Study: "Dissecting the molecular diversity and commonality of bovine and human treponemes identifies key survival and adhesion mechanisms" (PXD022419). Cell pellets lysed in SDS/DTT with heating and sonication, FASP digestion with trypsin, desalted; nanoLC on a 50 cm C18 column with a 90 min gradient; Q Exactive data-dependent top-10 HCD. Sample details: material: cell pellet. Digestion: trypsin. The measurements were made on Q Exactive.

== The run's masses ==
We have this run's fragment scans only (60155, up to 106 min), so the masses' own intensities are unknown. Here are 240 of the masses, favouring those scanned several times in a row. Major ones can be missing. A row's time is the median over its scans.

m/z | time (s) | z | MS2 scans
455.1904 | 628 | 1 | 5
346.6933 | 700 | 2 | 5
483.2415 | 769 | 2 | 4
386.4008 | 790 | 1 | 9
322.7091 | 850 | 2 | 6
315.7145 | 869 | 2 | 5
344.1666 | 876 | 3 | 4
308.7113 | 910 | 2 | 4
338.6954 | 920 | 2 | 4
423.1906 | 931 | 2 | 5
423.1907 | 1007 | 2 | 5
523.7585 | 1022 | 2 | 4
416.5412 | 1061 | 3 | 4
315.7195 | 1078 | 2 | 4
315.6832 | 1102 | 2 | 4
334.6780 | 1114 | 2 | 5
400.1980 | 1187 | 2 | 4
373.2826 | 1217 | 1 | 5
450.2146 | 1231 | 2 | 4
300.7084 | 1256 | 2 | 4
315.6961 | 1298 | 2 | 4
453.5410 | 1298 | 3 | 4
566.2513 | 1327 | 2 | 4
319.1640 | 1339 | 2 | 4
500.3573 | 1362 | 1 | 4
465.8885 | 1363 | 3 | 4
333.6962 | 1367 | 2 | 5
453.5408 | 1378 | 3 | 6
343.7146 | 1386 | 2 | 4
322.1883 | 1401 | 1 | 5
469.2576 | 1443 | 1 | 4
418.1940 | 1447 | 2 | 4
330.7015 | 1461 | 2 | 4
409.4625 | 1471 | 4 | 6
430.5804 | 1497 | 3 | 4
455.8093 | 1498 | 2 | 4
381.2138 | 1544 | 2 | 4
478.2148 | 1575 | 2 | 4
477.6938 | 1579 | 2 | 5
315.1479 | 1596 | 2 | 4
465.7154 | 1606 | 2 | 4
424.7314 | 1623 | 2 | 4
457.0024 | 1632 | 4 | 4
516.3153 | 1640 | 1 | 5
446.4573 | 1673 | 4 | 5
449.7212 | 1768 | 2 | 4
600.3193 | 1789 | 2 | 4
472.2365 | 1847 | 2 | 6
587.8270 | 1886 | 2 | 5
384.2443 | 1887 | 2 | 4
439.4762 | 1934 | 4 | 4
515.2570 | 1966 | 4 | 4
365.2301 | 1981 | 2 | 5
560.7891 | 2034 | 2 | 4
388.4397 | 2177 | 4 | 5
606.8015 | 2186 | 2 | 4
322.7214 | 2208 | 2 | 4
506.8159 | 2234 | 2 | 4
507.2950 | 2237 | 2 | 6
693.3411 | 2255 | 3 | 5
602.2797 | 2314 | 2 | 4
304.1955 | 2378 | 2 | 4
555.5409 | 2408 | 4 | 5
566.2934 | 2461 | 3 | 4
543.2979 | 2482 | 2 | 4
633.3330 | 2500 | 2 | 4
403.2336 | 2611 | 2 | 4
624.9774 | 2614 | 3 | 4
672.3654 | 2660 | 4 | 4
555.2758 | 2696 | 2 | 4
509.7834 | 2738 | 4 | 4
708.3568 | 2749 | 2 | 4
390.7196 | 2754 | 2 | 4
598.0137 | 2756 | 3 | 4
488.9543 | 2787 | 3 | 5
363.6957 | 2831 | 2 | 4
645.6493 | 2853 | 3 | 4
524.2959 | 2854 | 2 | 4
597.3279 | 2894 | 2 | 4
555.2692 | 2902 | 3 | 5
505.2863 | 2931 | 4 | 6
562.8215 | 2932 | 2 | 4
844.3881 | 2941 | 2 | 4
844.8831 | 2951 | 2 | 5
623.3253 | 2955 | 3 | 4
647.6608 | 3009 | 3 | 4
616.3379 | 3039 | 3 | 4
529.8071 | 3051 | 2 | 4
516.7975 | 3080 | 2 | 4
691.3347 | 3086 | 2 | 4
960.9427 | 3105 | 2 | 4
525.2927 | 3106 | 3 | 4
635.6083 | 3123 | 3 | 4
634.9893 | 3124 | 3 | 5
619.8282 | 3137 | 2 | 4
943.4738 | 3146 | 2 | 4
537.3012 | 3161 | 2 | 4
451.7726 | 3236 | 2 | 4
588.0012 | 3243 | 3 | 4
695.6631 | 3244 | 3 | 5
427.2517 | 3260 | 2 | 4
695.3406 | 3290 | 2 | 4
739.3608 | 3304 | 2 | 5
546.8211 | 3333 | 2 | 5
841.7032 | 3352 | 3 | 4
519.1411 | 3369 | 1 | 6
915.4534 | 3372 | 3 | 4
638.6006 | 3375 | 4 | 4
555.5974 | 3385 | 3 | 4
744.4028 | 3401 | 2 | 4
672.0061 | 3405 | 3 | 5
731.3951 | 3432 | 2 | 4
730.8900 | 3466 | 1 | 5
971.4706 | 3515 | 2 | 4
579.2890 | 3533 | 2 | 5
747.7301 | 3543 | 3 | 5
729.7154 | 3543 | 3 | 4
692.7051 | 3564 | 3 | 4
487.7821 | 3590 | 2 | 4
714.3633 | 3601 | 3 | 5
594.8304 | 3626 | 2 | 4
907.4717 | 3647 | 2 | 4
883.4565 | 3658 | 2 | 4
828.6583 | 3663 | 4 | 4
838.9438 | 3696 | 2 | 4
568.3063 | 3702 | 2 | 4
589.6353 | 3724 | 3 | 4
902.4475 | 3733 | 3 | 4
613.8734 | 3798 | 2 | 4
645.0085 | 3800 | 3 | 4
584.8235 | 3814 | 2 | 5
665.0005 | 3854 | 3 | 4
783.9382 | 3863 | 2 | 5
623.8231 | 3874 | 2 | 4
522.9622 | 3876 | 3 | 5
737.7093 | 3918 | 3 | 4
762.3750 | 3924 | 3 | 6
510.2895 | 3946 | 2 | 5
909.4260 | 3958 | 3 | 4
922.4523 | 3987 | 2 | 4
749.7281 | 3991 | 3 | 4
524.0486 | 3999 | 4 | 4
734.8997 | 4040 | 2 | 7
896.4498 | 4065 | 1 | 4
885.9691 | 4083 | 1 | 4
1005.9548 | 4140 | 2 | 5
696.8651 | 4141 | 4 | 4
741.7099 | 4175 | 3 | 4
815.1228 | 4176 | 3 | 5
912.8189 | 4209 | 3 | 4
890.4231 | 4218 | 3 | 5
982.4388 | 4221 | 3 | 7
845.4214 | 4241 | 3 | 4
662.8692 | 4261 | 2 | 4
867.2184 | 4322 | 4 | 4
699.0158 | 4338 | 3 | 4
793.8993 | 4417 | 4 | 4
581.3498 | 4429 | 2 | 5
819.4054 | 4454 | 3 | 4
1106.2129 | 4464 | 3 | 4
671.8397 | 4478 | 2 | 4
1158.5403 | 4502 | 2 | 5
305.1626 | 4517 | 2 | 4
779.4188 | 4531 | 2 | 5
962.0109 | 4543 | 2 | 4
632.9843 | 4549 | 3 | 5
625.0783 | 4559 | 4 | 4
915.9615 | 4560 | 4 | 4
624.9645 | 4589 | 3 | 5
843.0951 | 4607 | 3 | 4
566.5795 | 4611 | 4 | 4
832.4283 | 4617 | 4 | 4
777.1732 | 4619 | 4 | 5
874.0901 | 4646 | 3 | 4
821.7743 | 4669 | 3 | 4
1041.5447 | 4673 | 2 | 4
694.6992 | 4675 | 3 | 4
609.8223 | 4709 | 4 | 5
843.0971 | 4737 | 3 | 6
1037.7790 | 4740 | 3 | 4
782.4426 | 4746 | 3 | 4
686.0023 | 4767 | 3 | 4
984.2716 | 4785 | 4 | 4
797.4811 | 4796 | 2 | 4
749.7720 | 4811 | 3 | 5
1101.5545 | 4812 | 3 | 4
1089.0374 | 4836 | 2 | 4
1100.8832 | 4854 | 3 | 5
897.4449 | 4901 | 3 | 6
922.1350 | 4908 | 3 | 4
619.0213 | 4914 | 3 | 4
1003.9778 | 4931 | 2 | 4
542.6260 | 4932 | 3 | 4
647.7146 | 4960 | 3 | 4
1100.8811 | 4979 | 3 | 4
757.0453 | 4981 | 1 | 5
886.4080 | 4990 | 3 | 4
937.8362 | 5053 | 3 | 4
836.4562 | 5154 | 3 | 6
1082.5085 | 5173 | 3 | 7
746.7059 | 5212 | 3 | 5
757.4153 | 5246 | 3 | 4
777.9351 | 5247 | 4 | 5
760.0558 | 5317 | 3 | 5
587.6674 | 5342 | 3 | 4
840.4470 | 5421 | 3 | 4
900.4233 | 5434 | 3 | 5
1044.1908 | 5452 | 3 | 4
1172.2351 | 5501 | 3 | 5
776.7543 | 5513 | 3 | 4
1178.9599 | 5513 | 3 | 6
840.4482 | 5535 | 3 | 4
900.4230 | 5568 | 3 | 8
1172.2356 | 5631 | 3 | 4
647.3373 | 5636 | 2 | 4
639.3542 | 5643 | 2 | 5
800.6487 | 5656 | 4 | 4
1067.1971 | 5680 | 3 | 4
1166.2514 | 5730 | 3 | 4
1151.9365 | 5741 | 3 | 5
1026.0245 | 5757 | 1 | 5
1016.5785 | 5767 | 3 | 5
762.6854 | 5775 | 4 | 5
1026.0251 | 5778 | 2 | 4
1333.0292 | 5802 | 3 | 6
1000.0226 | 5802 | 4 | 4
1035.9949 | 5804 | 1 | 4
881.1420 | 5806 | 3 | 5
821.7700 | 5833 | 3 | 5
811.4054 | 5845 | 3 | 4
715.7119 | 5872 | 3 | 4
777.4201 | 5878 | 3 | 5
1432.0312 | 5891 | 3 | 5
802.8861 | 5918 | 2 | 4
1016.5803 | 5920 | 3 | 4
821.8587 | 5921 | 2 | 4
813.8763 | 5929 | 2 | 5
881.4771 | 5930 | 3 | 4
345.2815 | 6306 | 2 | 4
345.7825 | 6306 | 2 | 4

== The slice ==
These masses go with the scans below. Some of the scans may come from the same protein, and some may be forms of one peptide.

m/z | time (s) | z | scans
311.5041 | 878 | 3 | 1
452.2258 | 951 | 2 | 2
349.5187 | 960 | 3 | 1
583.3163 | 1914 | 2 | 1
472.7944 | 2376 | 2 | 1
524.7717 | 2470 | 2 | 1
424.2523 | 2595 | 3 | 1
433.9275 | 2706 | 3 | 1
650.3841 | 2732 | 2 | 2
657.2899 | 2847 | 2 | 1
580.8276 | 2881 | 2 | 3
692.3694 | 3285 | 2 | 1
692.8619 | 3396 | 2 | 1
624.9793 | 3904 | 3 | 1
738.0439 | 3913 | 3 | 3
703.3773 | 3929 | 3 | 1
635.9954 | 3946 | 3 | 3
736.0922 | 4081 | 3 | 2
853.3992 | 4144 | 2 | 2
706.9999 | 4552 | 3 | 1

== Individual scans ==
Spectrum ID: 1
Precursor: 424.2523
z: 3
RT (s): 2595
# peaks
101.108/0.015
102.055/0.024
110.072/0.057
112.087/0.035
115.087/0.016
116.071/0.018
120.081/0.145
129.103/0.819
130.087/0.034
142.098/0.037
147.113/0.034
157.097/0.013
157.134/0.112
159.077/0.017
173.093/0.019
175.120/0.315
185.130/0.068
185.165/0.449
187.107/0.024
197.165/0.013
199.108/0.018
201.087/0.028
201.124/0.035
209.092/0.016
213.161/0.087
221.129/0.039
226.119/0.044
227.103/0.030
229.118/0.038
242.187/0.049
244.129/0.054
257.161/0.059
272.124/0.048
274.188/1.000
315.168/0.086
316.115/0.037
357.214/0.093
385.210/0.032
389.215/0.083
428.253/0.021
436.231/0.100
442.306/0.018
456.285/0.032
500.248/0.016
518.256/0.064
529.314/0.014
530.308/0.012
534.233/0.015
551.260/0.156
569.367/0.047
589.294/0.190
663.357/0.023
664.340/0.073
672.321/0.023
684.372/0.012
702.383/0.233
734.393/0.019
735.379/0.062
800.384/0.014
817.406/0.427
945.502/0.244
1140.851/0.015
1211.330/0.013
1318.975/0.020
Top hit: IVIKDIAEDVR
P(correct): 99%
Ion assignments: 175.120 -> y1, 274.188 -> y2, 389.215 -> y3, 518.256 -> y4, 589.294 -> y5, 702.383 -> y6, 817.406 -> y7, 945.502 -> y8, 213.161 -> b2, 569.367 -> b5, 257.161 -> y2-NH3, 500.248 -> y4-H2O, 684.372 -> y6-H2O, 800.384 -> y7-NH3, 185.165 -> a2, 157.134 -> internal IA-CO, 173.093 -> internal AE-CO, 185.130 -> internal IA, 201.087 -> internal AE, 201.124 -> internal DI-CO, 229.118 -> internal DI, 242.187 -> internal IK, 244.129 -> internal KD, 316.115 -> internal AED, 357.214 -> internal IKD, 428.253 -> internal KDIA, 456.285 -> internal VIKD, 101.108 -> immonium K, 102.055 -> immonium E, 112.087 -> immonium R-NH3

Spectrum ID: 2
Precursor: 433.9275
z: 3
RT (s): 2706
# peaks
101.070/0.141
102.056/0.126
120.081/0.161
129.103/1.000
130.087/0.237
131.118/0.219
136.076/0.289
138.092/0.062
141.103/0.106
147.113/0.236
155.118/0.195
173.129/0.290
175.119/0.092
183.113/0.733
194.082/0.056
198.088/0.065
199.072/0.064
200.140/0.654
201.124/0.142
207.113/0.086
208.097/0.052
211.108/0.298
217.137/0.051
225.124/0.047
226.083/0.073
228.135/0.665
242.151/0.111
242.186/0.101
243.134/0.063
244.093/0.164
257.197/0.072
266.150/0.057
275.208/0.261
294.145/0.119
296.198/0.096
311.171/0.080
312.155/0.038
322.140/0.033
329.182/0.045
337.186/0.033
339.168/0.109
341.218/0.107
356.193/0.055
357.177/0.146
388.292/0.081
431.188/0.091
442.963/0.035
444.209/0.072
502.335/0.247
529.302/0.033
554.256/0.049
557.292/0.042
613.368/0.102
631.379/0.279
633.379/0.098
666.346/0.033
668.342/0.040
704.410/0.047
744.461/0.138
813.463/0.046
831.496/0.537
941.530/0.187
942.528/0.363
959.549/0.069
Top hit: LNLQSLENLKK
P(correct): 99%
Ion assignments: 147.113 -> y1, 275.208 -> y2, 388.292 -> y3, 502.335 -> y4, 631.379 -> y5, 744.461 -> y6, 831.496 -> y7, 959.549 -> y8, 228.135 -> b2, 341.218 -> b3, 129.103 -> y1-H2O, 130.087 -> y1-NH3, 257.197 -> y2-H2O, 613.368 -> y5-H2O, 942.528 -> y8-NH3, 211.108 -> b2-NH3, 200.140 -> a2, 173.129 -> internal SL-CO, 183.113 -> internal SL-H2O, 201.124 -> internal SL, 225.124 -> internal LE-H2O, 226.083 -> internal EN-H2O, 242.151 -> internal LQ, 242.186 -> internal LK, 243.134 -> internal LE, 244.093 -> internal EN, 311.171 -> internal LQS-H2O, 329.182 -> internal LQS, 339.168 -> internal LEN-H2O, 356.193 -> internal NLQ, 357.177 -> internal LEN, 444.209 -> internal SLEN, 101.070 -> immonium Q, 102.056 -> immonium E

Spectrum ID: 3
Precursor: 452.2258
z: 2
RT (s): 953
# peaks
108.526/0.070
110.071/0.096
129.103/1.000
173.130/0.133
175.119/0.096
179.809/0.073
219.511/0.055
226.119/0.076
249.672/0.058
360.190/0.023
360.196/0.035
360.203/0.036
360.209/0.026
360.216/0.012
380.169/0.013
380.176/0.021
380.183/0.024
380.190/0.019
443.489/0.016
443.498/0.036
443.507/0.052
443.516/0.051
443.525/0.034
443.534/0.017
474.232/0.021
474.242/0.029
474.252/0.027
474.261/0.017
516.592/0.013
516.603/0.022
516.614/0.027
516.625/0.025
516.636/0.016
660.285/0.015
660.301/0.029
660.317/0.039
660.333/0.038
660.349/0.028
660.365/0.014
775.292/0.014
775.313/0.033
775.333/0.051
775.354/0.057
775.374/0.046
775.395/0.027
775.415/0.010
Top hit: KDWNGAGR
P(correct): 90%
Ion assignments: 175.119 -> y1, 360.196 -> y4, 474.242 -> y5, 660.317 -> y6, 775.354 -> y7, 226.119 -> b2-H2O

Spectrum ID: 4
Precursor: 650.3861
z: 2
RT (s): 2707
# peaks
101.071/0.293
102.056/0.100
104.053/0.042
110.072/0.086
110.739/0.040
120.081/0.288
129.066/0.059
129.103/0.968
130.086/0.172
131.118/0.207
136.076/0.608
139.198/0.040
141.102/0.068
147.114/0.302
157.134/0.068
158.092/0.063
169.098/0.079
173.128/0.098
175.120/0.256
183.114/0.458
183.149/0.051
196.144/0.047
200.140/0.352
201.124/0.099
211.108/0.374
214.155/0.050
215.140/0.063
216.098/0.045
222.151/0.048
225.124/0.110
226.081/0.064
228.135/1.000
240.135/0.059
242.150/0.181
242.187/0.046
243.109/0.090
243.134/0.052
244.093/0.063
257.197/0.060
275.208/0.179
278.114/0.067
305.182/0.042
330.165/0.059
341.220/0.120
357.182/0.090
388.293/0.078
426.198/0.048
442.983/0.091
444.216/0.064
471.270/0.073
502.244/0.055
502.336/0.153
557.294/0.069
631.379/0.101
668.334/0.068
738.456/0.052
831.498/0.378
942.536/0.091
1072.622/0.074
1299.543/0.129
The same neutral mass as scan 2, in a different charge state and at about the same time. Shared peaks include scan 2's b2, b3, y1, y2, y3, y4, y5 and y7.
Top hit: LNLQSLENLKK
P(correct): 99%
Ion assignments: 147.114 -> y1, 275.208 -> y2, 388.293 -> y3, 502.336 -> y4, 631.379 -> y5, 831.498 -> y7, 228.135 -> b2, 341.220 -> b3, 129.103 -> y1-H2O, 130.086 -> y1-NH3, 257.197 -> y2-H2O, 942.536 -> y8-NH3, 471.270 -> y8-H2O^2, 211.108 -> b2-NH3, 200.140 -> a2, 330.165 -> internal SLE, 101.071 -> immonium Q, 102.056 -> immonium E

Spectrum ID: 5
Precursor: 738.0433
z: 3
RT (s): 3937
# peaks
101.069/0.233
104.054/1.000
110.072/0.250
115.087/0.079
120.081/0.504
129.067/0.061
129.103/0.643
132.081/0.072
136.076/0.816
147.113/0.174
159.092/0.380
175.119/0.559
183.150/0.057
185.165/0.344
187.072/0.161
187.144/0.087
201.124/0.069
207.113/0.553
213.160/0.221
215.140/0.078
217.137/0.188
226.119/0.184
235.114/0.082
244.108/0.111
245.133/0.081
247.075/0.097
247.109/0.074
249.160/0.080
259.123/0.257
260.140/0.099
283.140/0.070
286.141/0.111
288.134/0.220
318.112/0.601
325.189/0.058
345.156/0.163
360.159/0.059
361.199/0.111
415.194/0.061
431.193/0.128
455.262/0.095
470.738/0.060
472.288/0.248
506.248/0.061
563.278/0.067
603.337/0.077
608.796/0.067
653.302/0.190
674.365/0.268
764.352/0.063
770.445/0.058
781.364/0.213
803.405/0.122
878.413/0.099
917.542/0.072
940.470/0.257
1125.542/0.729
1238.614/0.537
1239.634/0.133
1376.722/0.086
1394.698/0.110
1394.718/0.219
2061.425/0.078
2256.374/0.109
Top hit: unknown
Part of the spectrum fits: ADMLVTWGVLGGAHEAMPTVR [z=3] - 175.119 -> y1, 187.072 -> b2, 318.112 -> b3, 431.193 -> b4, 472.288 -> y4, 674.365 -> y6, 803.405 -> y7, 940.470 -> y8, 1125.542 -> y11, 1394.718 -> y14

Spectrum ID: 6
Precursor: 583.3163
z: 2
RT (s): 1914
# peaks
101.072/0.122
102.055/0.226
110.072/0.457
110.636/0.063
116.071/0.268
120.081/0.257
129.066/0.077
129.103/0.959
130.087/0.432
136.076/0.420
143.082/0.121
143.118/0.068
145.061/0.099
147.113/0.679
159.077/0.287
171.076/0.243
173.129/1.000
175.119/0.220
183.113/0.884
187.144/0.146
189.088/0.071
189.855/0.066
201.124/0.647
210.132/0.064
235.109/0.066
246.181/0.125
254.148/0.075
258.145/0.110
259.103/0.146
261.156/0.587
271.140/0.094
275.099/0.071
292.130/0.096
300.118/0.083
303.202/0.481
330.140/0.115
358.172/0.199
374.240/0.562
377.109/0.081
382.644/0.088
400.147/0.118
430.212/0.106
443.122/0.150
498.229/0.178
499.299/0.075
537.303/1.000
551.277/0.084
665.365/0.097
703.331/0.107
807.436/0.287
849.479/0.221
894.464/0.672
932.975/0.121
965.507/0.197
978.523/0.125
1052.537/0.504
Top hit: ISASGNVYAGVK
P(correct): 99%
Ion assignments: 147.113 -> y1, 246.181 -> y2, 303.202 -> y3, 374.240 -> y4, 537.303 -> y5, 807.436 -> y8, 894.464 -> y9, 965.507 -> y10, 1052.537 -> y11, 201.124 -> b2, 129.103 -> y1-H2O, 130.087 -> y1-NH3, 183.113 -> b2-H2O, 254.148 -> b3-H2O, 173.129 -> a2, 101.072 -> internal AG-CO, 129.066 -> internal AG, 145.061 -> internal SG, 159.077 -> internal SA, 235.109 -> internal YA, 259.103 -> internal SGN, 271.140 -> internal GNV, 292.130 -> internal YAG, 330.140 -> internal ASGN, 358.172 -> internal SGNV, 136.076 -> immonium Y

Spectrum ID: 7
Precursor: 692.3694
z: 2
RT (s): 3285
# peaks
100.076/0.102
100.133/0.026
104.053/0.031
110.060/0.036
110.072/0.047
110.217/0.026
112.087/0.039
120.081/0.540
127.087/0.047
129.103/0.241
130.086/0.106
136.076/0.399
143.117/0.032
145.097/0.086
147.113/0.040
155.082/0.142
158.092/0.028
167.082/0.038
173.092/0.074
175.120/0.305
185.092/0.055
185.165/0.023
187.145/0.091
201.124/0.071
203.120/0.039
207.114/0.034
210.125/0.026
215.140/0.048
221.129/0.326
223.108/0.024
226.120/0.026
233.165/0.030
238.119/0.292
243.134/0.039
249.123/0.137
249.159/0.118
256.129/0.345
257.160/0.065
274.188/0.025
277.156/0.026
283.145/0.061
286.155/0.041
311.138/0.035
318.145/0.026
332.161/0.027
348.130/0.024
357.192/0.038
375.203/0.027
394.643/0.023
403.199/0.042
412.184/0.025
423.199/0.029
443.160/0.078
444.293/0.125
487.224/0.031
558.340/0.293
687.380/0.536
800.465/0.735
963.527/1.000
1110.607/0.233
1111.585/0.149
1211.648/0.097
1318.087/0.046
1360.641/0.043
Top hit: ATTFYLENGLVR
P(correct): 99%
Ion assignments: 175.120 -> y1, 274.188 -> y2, 444.293 -> y4, 558.340 -> y5, 687.380 -> y6, 800.465 -> y7, 963.527 -> y8, 1110.607 -> y9, 1211.648 -> y10, 173.092 -> b2, 158.092 -> y1-NH3, 257.160 -> y2-NH3, 155.082 -> b2-H2O, 256.129 -> b3-H2O, 403.199 -> b4-H2O, 145.097 -> a2, 215.140 -> internal LE-CO, 221.129 -> internal TF-CO, 243.134 -> internal LE, 249.123 -> internal TF, 249.159 -> internal YL-CO, 277.156 -> internal YL, 283.145 -> internal FY-CO, 311.138 -> internal FY, 112.087 -> immonium R-NH3, 120.081 -> immonium F, 136.076 -> immonium Y

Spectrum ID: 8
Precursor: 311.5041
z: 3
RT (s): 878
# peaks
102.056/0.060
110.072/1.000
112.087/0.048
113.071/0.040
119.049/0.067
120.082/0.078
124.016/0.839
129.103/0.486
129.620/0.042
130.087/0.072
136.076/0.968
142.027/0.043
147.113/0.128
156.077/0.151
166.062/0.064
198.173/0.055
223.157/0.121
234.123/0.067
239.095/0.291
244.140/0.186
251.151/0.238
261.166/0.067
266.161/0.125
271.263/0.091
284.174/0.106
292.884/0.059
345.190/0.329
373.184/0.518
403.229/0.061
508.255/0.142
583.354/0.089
Top hit: RSEYLHK
P(correct): 95%
Ion assignments: 147.113 -> y1, 284.174 -> y2, 345.190 -> y5^2, 244.140 -> b2, 373.184 -> b3, 129.103 -> y1-H2O, 130.087 -> y1-NH3, 266.161 -> y2-H2O, 223.157 -> internal LH-CO, 251.151 -> internal LH, 102.056 -> immonium E, 110.072 -> immonium H, 112.087 -> immonium R-NH3, 136.076 -> immonium Y

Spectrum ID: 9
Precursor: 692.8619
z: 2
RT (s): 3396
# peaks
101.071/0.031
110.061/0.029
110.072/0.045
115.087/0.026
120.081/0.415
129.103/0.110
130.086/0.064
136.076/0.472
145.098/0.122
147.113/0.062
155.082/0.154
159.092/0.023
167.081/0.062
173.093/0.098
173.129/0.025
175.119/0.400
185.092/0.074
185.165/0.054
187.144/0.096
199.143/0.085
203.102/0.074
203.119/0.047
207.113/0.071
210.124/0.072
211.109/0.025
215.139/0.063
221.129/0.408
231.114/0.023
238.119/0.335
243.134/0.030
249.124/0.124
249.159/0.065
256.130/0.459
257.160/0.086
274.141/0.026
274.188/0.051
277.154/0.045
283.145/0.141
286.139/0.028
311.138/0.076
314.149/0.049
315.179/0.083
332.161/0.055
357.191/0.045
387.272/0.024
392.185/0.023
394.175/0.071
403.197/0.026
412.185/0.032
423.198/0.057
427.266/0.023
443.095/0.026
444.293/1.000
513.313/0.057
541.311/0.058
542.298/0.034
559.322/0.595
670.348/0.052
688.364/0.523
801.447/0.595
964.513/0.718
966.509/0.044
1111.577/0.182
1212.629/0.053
Relative to scan 7, the neutral mass is about 0.98 Da heavier. The peaks in common include scan 7's b2, y1, y2 and y4. Moved by the same mass: that scan's y5 to 559.322, y6 to 688.364, y7 to 801.447, y8 to 964.513, y9 to 1111.577.
Top hit: ATTFYLEN(+0.98)GLVR
P(correct): 99%
Ion assignments: 175.119 -> y1, 274.188 -> y2, 387.272 -> y3, 444.293 -> y4, 559.322 -> y5, 688.364 -> y6, 801.447 -> y7, 964.513 -> y8, 1111.577 -> y9, 1212.629 -> y10, 173.093 -> b2, 274.141 -> b3, 257.160 -> y2-NH3, 427.266 -> y4-NH3, 542.298 -> y5-NH3, 670.348 -> y6-H2O, 155.082 -> b2-H2O, 256.130 -> b3-H2O, 403.197 -> b4-H2O, 145.098 -> a2, 185.092 -> internal TT-H2O, 203.102 -> internal TT, 215.139 -> internal LE-CO, 221.129 -> internal TF-CO, 231.114 -> internal TF-H2O, 243.134 -> internal LE, 249.124 -> internal TF, 249.159 -> internal YL-CO, 277.154 -> internal YL, 283.145 -> internal FY-CO, 286.139 -> internal N(+0.98)GL, 311.138 -> internal FY, 394.175 -> internal TFY-H2O, 412.185 -> internal TFY, 120.081 -> immonium F, 136.076 -> immonium Y

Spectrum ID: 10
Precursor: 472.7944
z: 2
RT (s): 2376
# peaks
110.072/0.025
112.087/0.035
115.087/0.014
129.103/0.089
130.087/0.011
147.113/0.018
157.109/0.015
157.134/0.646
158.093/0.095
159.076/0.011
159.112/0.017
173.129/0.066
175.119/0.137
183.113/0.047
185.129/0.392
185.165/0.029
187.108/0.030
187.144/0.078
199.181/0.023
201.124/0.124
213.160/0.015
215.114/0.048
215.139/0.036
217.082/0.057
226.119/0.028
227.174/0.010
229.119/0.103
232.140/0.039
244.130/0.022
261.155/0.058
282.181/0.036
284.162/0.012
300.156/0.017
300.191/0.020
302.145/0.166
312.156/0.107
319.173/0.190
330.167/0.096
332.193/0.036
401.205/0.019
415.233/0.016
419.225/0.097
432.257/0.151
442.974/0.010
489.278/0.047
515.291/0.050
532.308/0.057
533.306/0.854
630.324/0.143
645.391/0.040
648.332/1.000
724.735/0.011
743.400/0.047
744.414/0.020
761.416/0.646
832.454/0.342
Top hit: LSVLISANK
P(correct): 90%
Ion assignments: 147.113 -> y1, 261.155 -> y2, 332.193 -> y3, 419.225 -> y4, 532.308 -> y5, 645.391 -> y6, 201.124 -> b2, 300.191 -> b3, 129.103 -> y1-H2O, 130.087 -> y1-NH3, 244.130 -> y2-NH3, 183.113 -> b2-H2O, 282.181 -> b3-H2O, 173.129 -> a2
Likely interfering peptide: LAIDTISGR [z=2] - 175.119 -> y1, 185.129 -> b2, 232.140 -> y2, 319.173 -> y3, 432.257 -> y4, 533.306 -> y5, 648.332 -> y6, 761.416 -> y7, 832.454 -> y8

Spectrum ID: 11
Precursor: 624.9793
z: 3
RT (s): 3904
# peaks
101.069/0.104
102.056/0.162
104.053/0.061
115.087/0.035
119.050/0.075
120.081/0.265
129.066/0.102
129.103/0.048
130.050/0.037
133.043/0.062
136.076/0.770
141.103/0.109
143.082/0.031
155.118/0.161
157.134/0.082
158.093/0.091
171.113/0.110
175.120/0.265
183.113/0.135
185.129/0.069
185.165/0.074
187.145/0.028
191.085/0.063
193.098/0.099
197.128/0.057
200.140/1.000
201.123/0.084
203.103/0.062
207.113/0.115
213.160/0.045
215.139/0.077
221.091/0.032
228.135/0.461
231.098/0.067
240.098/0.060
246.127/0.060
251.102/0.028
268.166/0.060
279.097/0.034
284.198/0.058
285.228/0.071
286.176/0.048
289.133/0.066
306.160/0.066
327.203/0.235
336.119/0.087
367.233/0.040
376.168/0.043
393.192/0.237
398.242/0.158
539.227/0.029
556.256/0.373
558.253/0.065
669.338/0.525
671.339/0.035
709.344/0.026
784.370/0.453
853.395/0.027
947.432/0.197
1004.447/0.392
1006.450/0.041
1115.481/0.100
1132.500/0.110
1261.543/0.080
Top hit: NIVALTEQGYDLYSMR
P(correct): 99%
Ion assignments: 175.120 -> y1, 306.160 -> y2, 393.192 -> y3, 556.256 -> y4, 669.338 -> y5, 784.370 -> y6, 947.432 -> y7, 1004.447 -> y8, 1132.500 -> y9, 1261.543 -> y10, 228.135 -> b2, 327.203 -> b3, 398.242 -> b4, 158.093 -> y1-NH3, 289.133 -> y2-NH3, 376.168 -> y3-NH3, 539.227 -> y4-NH3, 1115.481 -> y9-NH3, 558.253 -> y9-NH3^2, 200.140 -> a2, 157.134 -> internal AL-CO, 171.113 -> internal VA, 185.129 -> internal AL, 185.165 -> internal IV-CO, 187.145 -> internal LT-CO, 193.098 -> internal GY-CO, 197.128 -> internal LT-H2O, 203.103 -> internal TE-CO, 213.160 -> internal IV, 215.139 -> internal LT, 221.091 -> internal GY, 231.098 -> internal TE, 251.102 -> internal YS, 268.166 -> internal ALT-H2O, 279.097 -> internal YD, 284.198 -> internal IVA, 286.176 -> internal ALT, 336.119 -> internal GYD, 102.056 -> immonium E, 104.053 -> immonium M, 136.076 -> immonium Y

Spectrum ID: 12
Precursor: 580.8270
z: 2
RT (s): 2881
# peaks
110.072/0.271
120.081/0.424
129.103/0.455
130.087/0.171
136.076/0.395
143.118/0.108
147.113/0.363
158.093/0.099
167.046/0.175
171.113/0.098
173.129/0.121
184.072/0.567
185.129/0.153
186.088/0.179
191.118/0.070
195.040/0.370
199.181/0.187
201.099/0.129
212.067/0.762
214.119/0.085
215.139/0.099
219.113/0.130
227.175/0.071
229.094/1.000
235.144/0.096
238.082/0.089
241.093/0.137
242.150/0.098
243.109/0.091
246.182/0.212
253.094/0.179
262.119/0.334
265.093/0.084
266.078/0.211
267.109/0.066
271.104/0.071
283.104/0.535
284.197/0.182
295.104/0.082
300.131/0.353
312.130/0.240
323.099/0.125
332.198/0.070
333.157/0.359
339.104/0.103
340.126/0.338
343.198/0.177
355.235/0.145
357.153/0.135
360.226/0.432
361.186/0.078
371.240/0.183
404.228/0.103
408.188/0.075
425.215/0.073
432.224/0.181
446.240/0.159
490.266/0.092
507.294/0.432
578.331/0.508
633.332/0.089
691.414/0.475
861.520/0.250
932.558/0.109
Top hit: NNAGIIAFNVK
P(correct): 99%
Ion assignments: 147.113 -> y1, 246.182 -> y2, 360.226 -> y3, 507.294 -> y4, 578.331 -> y5, 691.414 -> y6, 861.520 -> y8, 932.558 -> y9, 229.094 -> b2, 300.131 -> b3, 357.153 -> b4, 129.103 -> y1-H2O, 130.087 -> y1-NH3, 343.198 -> y3-NH3, 490.266 -> y4-NH3, 212.067 -> b2-NH3, 283.104 -> b3-NH3, 340.126 -> b4-NH3, 201.099 -> a2, 143.118 -> internal GI-CO, 158.093 -> internal NA-CO, 171.113 -> internal GI, 185.129 -> internal IA, 186.088 -> internal NA, 191.118 -> internal AF-CO, 199.181 -> internal II-CO, 214.119 -> internal NV, 219.113 -> internal AF, 227.175 -> internal II, 242.150 -> internal AGI, 243.109 -> internal NAG, 262.119 -> internal FN, 284.197 -> internal GII, 332.198 -> internal IAF, 333.157 -> internal AFN, 355.235 -> internal AGII, 361.186 -> internal FNV, 432.224 -> internal AFNV, 446.240 -> internal IAFN, 120.081 -> immonium F

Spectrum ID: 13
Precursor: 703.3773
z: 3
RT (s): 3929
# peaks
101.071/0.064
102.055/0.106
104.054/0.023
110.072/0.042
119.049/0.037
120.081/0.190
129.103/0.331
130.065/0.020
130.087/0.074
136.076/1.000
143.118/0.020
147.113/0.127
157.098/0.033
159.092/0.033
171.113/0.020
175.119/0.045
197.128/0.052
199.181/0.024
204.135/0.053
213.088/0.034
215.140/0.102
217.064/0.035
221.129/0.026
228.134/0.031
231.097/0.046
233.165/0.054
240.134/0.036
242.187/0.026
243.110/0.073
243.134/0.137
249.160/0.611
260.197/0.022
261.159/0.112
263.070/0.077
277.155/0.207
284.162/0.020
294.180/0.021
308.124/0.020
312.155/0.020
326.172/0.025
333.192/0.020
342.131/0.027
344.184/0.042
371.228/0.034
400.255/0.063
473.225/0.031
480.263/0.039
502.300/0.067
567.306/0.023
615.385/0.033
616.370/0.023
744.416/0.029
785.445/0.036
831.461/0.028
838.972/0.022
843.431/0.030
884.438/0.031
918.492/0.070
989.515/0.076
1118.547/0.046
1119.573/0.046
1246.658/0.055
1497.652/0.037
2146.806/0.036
Top hit: YLLETEIKEASSEINQIK
P(correct): 99%
Ion assignments: 147.113 -> y1, 260.197 -> y2, 502.300 -> y4, 615.385 -> y5, 744.416 -> y6, 831.461 -> y7, 918.492 -> y8, 989.515 -> y9, 1118.547 -> y10, 1246.658 -> y11, 277.155 -> b2, 1119.573 -> b9, 129.103 -> y1-H2O, 130.087 -> y1-NH3, 242.187 -> y2-H2O, 371.228 -> y3-NH3, 249.160 -> a2, 213.088 -> internal ET-H2O, 215.140 -> internal LE-CO, 228.134 -> internal IN, 231.097 -> internal ET, 243.110 -> internal NQ, 243.134 -> internal LE, 326.172 -> internal LET-H2O, 344.184 -> internal LET, 473.225 -> internal LETE, 101.071 -> immonium Q, 102.055 -> immonium E, 136.076 -> immonium Y

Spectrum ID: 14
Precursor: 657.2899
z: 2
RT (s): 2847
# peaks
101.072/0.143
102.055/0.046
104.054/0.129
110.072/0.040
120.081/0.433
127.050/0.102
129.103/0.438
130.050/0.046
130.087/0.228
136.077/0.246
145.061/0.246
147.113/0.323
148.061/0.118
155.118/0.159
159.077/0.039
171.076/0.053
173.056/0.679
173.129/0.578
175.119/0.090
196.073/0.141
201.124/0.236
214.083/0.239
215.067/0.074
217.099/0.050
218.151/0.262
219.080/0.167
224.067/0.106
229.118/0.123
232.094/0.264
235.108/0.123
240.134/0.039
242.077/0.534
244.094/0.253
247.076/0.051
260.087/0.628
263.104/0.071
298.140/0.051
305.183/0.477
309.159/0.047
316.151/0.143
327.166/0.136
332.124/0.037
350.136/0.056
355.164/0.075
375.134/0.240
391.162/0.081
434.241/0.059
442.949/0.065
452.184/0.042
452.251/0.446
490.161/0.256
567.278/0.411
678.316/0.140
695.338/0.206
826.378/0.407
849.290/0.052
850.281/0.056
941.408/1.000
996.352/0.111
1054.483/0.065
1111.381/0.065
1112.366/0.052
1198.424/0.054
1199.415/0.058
Top hit: DGSIDMQDFSAK
P(correct): 99%
Ion assignments: 147.113 -> y1, 218.151 -> y2, 305.183 -> y3, 452.251 -> y4, 567.278 -> y5, 695.338 -> y6, 826.378 -> y7, 941.408 -> y8, 1054.483 -> y9, 173.056 -> b2, 260.087 -> b3, 129.103 -> y1-H2O, 130.087 -> y1-NH3, 201.124 -> y2-NH3, 434.241 -> y4-H2O, 678.316 -> y6-NH3, 242.077 -> b3-H2O, 355.164 -> b4-H2O, 145.061 -> a2, 232.094 -> a3, 159.077 -> internal SA, 217.099 -> internal FS-H2O, 219.080 -> internal DM-CO, 229.118 -> internal ID, 235.108 -> internal FS, 244.094 -> internal QD, 247.076 -> internal DM, 263.104 -> internal DF, 298.140 -> internal SID-H2O, 316.151 -> internal SID, 332.124 -> internal DFS-H2O, 350.136 -> internal DFS, 375.134 -> internal DMQ, 391.162 -> internal QDF, 490.161 -> internal DMQD, 101.072 -> immonium Q, 104.054 -> immonium M, 120.081 -> immonium F

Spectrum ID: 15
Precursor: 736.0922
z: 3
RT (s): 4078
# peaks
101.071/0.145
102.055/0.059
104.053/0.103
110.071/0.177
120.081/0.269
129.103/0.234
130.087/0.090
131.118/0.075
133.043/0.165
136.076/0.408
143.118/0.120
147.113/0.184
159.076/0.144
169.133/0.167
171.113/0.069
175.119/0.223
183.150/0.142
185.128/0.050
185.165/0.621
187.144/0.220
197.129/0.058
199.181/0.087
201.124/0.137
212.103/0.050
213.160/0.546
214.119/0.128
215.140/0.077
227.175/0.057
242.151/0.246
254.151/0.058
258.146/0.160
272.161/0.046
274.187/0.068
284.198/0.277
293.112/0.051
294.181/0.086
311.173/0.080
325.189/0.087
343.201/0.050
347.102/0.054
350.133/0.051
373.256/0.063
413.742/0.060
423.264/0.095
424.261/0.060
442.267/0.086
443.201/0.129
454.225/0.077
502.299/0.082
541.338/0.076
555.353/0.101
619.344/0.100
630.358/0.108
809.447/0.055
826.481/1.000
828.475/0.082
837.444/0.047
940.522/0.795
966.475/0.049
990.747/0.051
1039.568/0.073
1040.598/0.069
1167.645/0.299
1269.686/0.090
Top hit: IVALSAVVNATGAVNPVQEVVR
P(correct): 99%
Ion assignments: 175.119 -> y1, 274.187 -> y2, 373.256 -> y3, 502.299 -> y4, 630.358 -> y5, 826.481 -> y7, 413.742 -> y7^2, 940.522 -> y8, 1167.645 -> y11, 213.160 -> b2, 284.198 -> b3, 555.353 -> b6, 809.447 -> y7-NH3, 185.165 -> a2, 143.118 -> internal VA-CO, 159.076 -> internal SA, 169.133 -> internal PV-CO, 171.113 -> internal VA, 185.128 -> internal AL, 197.129 -> internal PV, 201.124 -> internal LS, 212.103 -> internal NP, 214.119 -> internal VN, 254.151 -> internal ALS-H2O, 258.146 -> internal SAV, 272.161 -> internal ALS, 311.173 -> internal VNP, 325.189 -> internal PVQ, 101.071 -> immonium Q, 102.055 -> immonium E

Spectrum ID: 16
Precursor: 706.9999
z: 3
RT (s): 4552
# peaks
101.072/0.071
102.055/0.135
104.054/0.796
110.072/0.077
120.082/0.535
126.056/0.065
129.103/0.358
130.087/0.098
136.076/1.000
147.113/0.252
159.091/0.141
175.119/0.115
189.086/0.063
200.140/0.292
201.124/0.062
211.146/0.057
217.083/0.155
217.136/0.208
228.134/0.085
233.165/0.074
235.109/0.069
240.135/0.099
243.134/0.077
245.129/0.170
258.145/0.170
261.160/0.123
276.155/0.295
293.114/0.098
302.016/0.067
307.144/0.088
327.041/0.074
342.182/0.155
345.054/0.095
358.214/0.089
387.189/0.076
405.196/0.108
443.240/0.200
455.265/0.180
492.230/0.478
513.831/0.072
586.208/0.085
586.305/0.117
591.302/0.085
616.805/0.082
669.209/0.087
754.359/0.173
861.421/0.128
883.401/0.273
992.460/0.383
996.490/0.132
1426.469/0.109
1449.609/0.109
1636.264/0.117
Top hit: MPPFLYGGEMIEYVSEEK
P(correct): 99%
Ion assignments: 147.113 -> y1, 276.155 -> y2, 405.196 -> y3, 492.230 -> y4, 591.302 -> y5, 754.359 -> y6, 883.401 -> y7, 996.490 -> y8, 586.305 -> b5, 992.460 -> b9, 129.103 -> y1-H2O, 130.087 -> y1-NH3, 258.145 -> y2-H2O, 387.189 -> y3-H2O, 189.086 -> internal SE-CO, 217.083 -> internal SE, 233.165 -> internal FL-CO, 243.134 -> internal IE, 245.129 -> internal PF, 261.160 -> internal FL, 293.114 -> internal EY, 342.182 -> internal PPF, 358.214 -> internal PFL, 455.265 -> internal PPFL, 102.055 -> immonium E, 104.054 -> immonium M, 120.082 -> immonium F, 136.076 -> immonium Y

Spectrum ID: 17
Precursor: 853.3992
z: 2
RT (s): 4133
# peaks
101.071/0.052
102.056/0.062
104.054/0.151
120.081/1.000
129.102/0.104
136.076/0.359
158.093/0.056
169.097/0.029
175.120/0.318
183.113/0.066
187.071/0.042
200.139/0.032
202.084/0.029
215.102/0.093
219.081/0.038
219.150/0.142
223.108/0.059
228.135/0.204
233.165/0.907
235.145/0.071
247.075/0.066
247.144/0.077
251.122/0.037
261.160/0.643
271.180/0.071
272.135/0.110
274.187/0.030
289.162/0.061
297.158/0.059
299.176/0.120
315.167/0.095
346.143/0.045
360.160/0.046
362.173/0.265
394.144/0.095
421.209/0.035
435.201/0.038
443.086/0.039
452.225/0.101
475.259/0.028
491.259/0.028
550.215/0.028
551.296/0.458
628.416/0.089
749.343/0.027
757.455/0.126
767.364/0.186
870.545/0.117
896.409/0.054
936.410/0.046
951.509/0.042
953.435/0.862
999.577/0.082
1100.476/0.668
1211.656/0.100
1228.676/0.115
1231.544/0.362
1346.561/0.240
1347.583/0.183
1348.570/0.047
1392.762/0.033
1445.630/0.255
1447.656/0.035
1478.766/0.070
Top hit: LFVDMFGETDVYNR
P(correct): 99%
Ion assignments: 175.120 -> y1, 289.162 -> y2, 452.225 -> y3, 551.296 -> y4, 767.364 -> y6, 896.409 -> y7, 953.435 -> y8, 1231.544 -> y10, 1346.561 -> y11, 1445.630 -> y12, 261.160 -> b2, 475.259 -> b4, 158.093 -> y1-NH3, 272.135 -> y2-NH3, 435.201 -> y3-NH3, 749.343 -> y6-H2O, 936.410 -> y8-NH3, 233.165 -> a2, 187.071 -> internal GE, 215.102 -> internal VD, 219.081 -> internal DM-CO, 219.150 -> internal FV-CO, 247.075 -> internal DM, 247.144 -> internal FV, 346.143 -> internal VDM, 362.173 -> internal FVD, 394.144 -> internal DMF, 102.056 -> immonium E, 104.054 -> immonium M, 120.081 -> immonium F, 136.076 -> immonium Y
Likely interfering peptide: LNSYQTEIEQLLVR [z=2] - 228.135 -> b2, 274.187 -> y2, 315.167 -> b3, 628.416 -> y5, 757.455 -> y6, 870.545 -> y7

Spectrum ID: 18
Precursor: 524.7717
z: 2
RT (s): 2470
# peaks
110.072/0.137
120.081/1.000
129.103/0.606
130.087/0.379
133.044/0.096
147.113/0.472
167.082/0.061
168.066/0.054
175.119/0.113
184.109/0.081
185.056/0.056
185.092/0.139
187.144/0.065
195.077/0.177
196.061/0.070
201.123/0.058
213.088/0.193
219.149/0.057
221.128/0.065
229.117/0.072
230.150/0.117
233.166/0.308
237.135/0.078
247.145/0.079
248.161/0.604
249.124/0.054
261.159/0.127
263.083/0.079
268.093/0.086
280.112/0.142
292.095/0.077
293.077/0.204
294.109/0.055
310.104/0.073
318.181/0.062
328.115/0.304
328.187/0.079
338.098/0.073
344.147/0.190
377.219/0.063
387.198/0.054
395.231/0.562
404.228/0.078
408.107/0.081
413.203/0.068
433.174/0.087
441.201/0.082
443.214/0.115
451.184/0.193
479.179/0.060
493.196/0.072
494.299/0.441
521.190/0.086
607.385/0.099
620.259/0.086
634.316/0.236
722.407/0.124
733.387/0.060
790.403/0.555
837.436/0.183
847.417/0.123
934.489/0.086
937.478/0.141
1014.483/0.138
Top hit: NPDDIVFTK
P(correct): 99%
Ion assignments: 147.113 -> y1, 248.161 -> y2, 395.231 -> y3, 494.299 -> y4, 607.385 -> y5, 722.407 -> y6, 837.436 -> y7, 934.489 -> y8, 129.103 -> y1-H2O, 130.087 -> y1-NH3, 230.150 -> y2-H2O, 377.219 -> y3-H2O, 195.077 -> b2-NH3, 310.104 -> b3-NH3, 184.109 -> a2, 185.092 -> internal PD-CO, 201.123 -> internal DI-CO, 213.088 -> internal PD, 219.149 -> internal VF-CO, 221.128 -> internal FT-CO, 229.117 -> internal DI, 247.145 -> internal VF, 249.124 -> internal FT, 328.115 -> internal PDD, 328.187 -> internal DIV, 344.147 -> internal DDI, 441.201 -> internal PDDI, 443.214 -> internal DDIV, 120.081 -> immonium F

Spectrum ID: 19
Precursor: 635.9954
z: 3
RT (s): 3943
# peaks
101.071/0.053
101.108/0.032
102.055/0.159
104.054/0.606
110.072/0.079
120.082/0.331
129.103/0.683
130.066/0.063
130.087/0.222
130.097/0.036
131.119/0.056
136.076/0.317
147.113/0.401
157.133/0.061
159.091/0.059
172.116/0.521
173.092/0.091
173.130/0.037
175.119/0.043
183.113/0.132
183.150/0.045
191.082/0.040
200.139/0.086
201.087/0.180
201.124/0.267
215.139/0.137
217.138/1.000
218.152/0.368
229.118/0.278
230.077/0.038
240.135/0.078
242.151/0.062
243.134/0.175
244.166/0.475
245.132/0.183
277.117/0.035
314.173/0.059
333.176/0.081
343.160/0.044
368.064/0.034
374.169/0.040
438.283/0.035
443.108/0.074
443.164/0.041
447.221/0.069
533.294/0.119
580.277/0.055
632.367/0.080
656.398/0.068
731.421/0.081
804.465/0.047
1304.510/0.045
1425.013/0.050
Top hit: MLEALNDMEKVVSLDAK
P(correct): 99%
Ion assignments: 147.113 -> y1, 218.152 -> y2, 333.176 -> y3, 533.294 -> y5, 632.367 -> y6, 731.421 -> y7, 245.132 -> b2, 374.169 -> b3, 129.103 -> y1-H2O, 130.087 -> y1-NH3, 200.139 -> y2-H2O, 201.124 -> y2-NH3, 217.138 -> a2, 173.092 -> internal EA-CO, 201.087 -> internal EA, 215.139 -> internal LE-CO, 229.118 -> internal LD, 230.077 -> internal ND, 243.134 -> internal LE, 314.173 -> internal LEA, 343.160 -> internal LND, 101.108 -> immonium K, 102.055 -> immonium E, 104.054 -> immonium M

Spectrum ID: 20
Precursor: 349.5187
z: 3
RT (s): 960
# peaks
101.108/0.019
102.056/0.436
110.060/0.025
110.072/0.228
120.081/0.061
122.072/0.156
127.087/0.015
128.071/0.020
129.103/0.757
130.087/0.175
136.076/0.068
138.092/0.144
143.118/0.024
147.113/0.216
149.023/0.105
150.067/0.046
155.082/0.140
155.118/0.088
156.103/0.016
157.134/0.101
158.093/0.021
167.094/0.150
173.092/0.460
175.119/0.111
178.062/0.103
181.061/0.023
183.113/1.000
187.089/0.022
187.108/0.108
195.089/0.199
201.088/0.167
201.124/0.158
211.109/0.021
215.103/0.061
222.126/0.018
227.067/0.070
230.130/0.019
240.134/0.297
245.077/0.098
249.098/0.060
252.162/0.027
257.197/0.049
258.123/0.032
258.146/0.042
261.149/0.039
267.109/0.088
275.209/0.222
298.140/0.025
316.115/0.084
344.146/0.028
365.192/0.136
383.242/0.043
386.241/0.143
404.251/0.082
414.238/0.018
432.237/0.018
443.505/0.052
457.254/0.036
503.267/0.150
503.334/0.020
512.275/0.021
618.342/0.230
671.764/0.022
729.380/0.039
Top hit: EVAEDVEKK
P(correct): 99%
Ion assignments: 147.113 -> y1, 275.209 -> y2, 404.251 -> y3, 252.162 -> y4^2, 618.342 -> y5, 129.103 -> y1-H2O, 130.087 -> y1-NH3, 257.197 -> y2-H2O, 386.241 -> y3-H2O, 729.380 -> y6-H2O, 365.192 -> y6-H2O^2, 211.109 -> b2-H2O, 102.056 -> a1, 201.124 -> a2, 316.115 -> internal AED, 344.146 -> internal EDV, 101.108 -> immonium K

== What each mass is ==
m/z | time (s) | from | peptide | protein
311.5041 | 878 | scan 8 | RSEYLHK | Tetratricopeptide repeat protein (A0AAF1DBA5)
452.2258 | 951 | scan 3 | KDWNGAGR | Tetratricopeptide repeat protein (A0AAF1DBA5)
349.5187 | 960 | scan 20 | EVAEDVEKK | Tetratricopeptide repeat protein (A0AAF1DBA5)
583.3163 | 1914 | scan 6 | ISASGNVYAGVK | Uncharacterized protein (A0A0B7GV27)
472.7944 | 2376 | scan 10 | LSVLISANK | Tetratricopeptide repeat protein (A0AAF1DBA5)
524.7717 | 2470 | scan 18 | NPDDIVFTK | csd
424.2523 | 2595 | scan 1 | IVIKDIAEDVR | Uncharacterized protein (A0A0B7GV27)
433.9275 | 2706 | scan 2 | LNLQSLENLKK | Uncharacterized protein (A0A0B7GV27)
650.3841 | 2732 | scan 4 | LNLQSLENLKK | Uncharacterized protein (A0A0B7GV27)
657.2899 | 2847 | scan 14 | DGSIDMQDFSAK | csd
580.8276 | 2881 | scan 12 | NNAGIIAFNVK | csd
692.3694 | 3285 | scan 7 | ATTFYLENGLVR | Uncharacterized protein (A0A0B7GV27)
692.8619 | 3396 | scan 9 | ATTFYLEN(+0.98)GLVR | Uncharacterized protein (A0A0B7GV27)
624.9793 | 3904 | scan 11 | NIVALTEQGYDLYSMR | Tetratricopeptide repeat protein (A0AAF1DBA5)
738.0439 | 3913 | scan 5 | not assigned | -
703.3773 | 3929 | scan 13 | YLLETEIKEASSEINQIK | Uncharacterized protein (A0A0B7GV27)
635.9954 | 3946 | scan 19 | MLEALNDMEKVVSLDAK | Tetratricopeptide repeat protein (A0AAF1DBA5)
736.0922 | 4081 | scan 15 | IVALSAVVNATGAVNPVQEVVR | csd
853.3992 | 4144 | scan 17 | LFVDMFGETDVYNR | Tetratricopeptide repeat protein (A0AAF1DBA5)
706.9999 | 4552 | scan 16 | MPPFLYGGEMIEYVSEEK | csd

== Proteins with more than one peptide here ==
- Scans 1, 2, 4, 6, 7, 9 and 13: 5 peptides of Uncharacterized protein (TPHV1_300019, A0A0B7GV27, Treponema phagedenis). These scans cover residues 535-545, 566-583, 595-617 and 622-633 of its 655 residues.
- Scans 3, 8, 10, 11, 17, 19 and 20: 7 peptides of Tetratricopeptide repeat protein (FUT82_00245, A0AAF1DBA5, Treponema phagedenis). These scans cover residues 41-49, 96-104, 142-148, 156-171, 241-257, 341-348 and 405-418 of its 478 residues.
- Scans 12, 14, 15, 16 and 18: 5 peptides of Cysteine desulfurase (csd, A0A0B7GYR1, Treponema phagedenis). These scans cover residues 75-83, 140-151, 158-179, 237-254 and 322-332 of its 399 residues.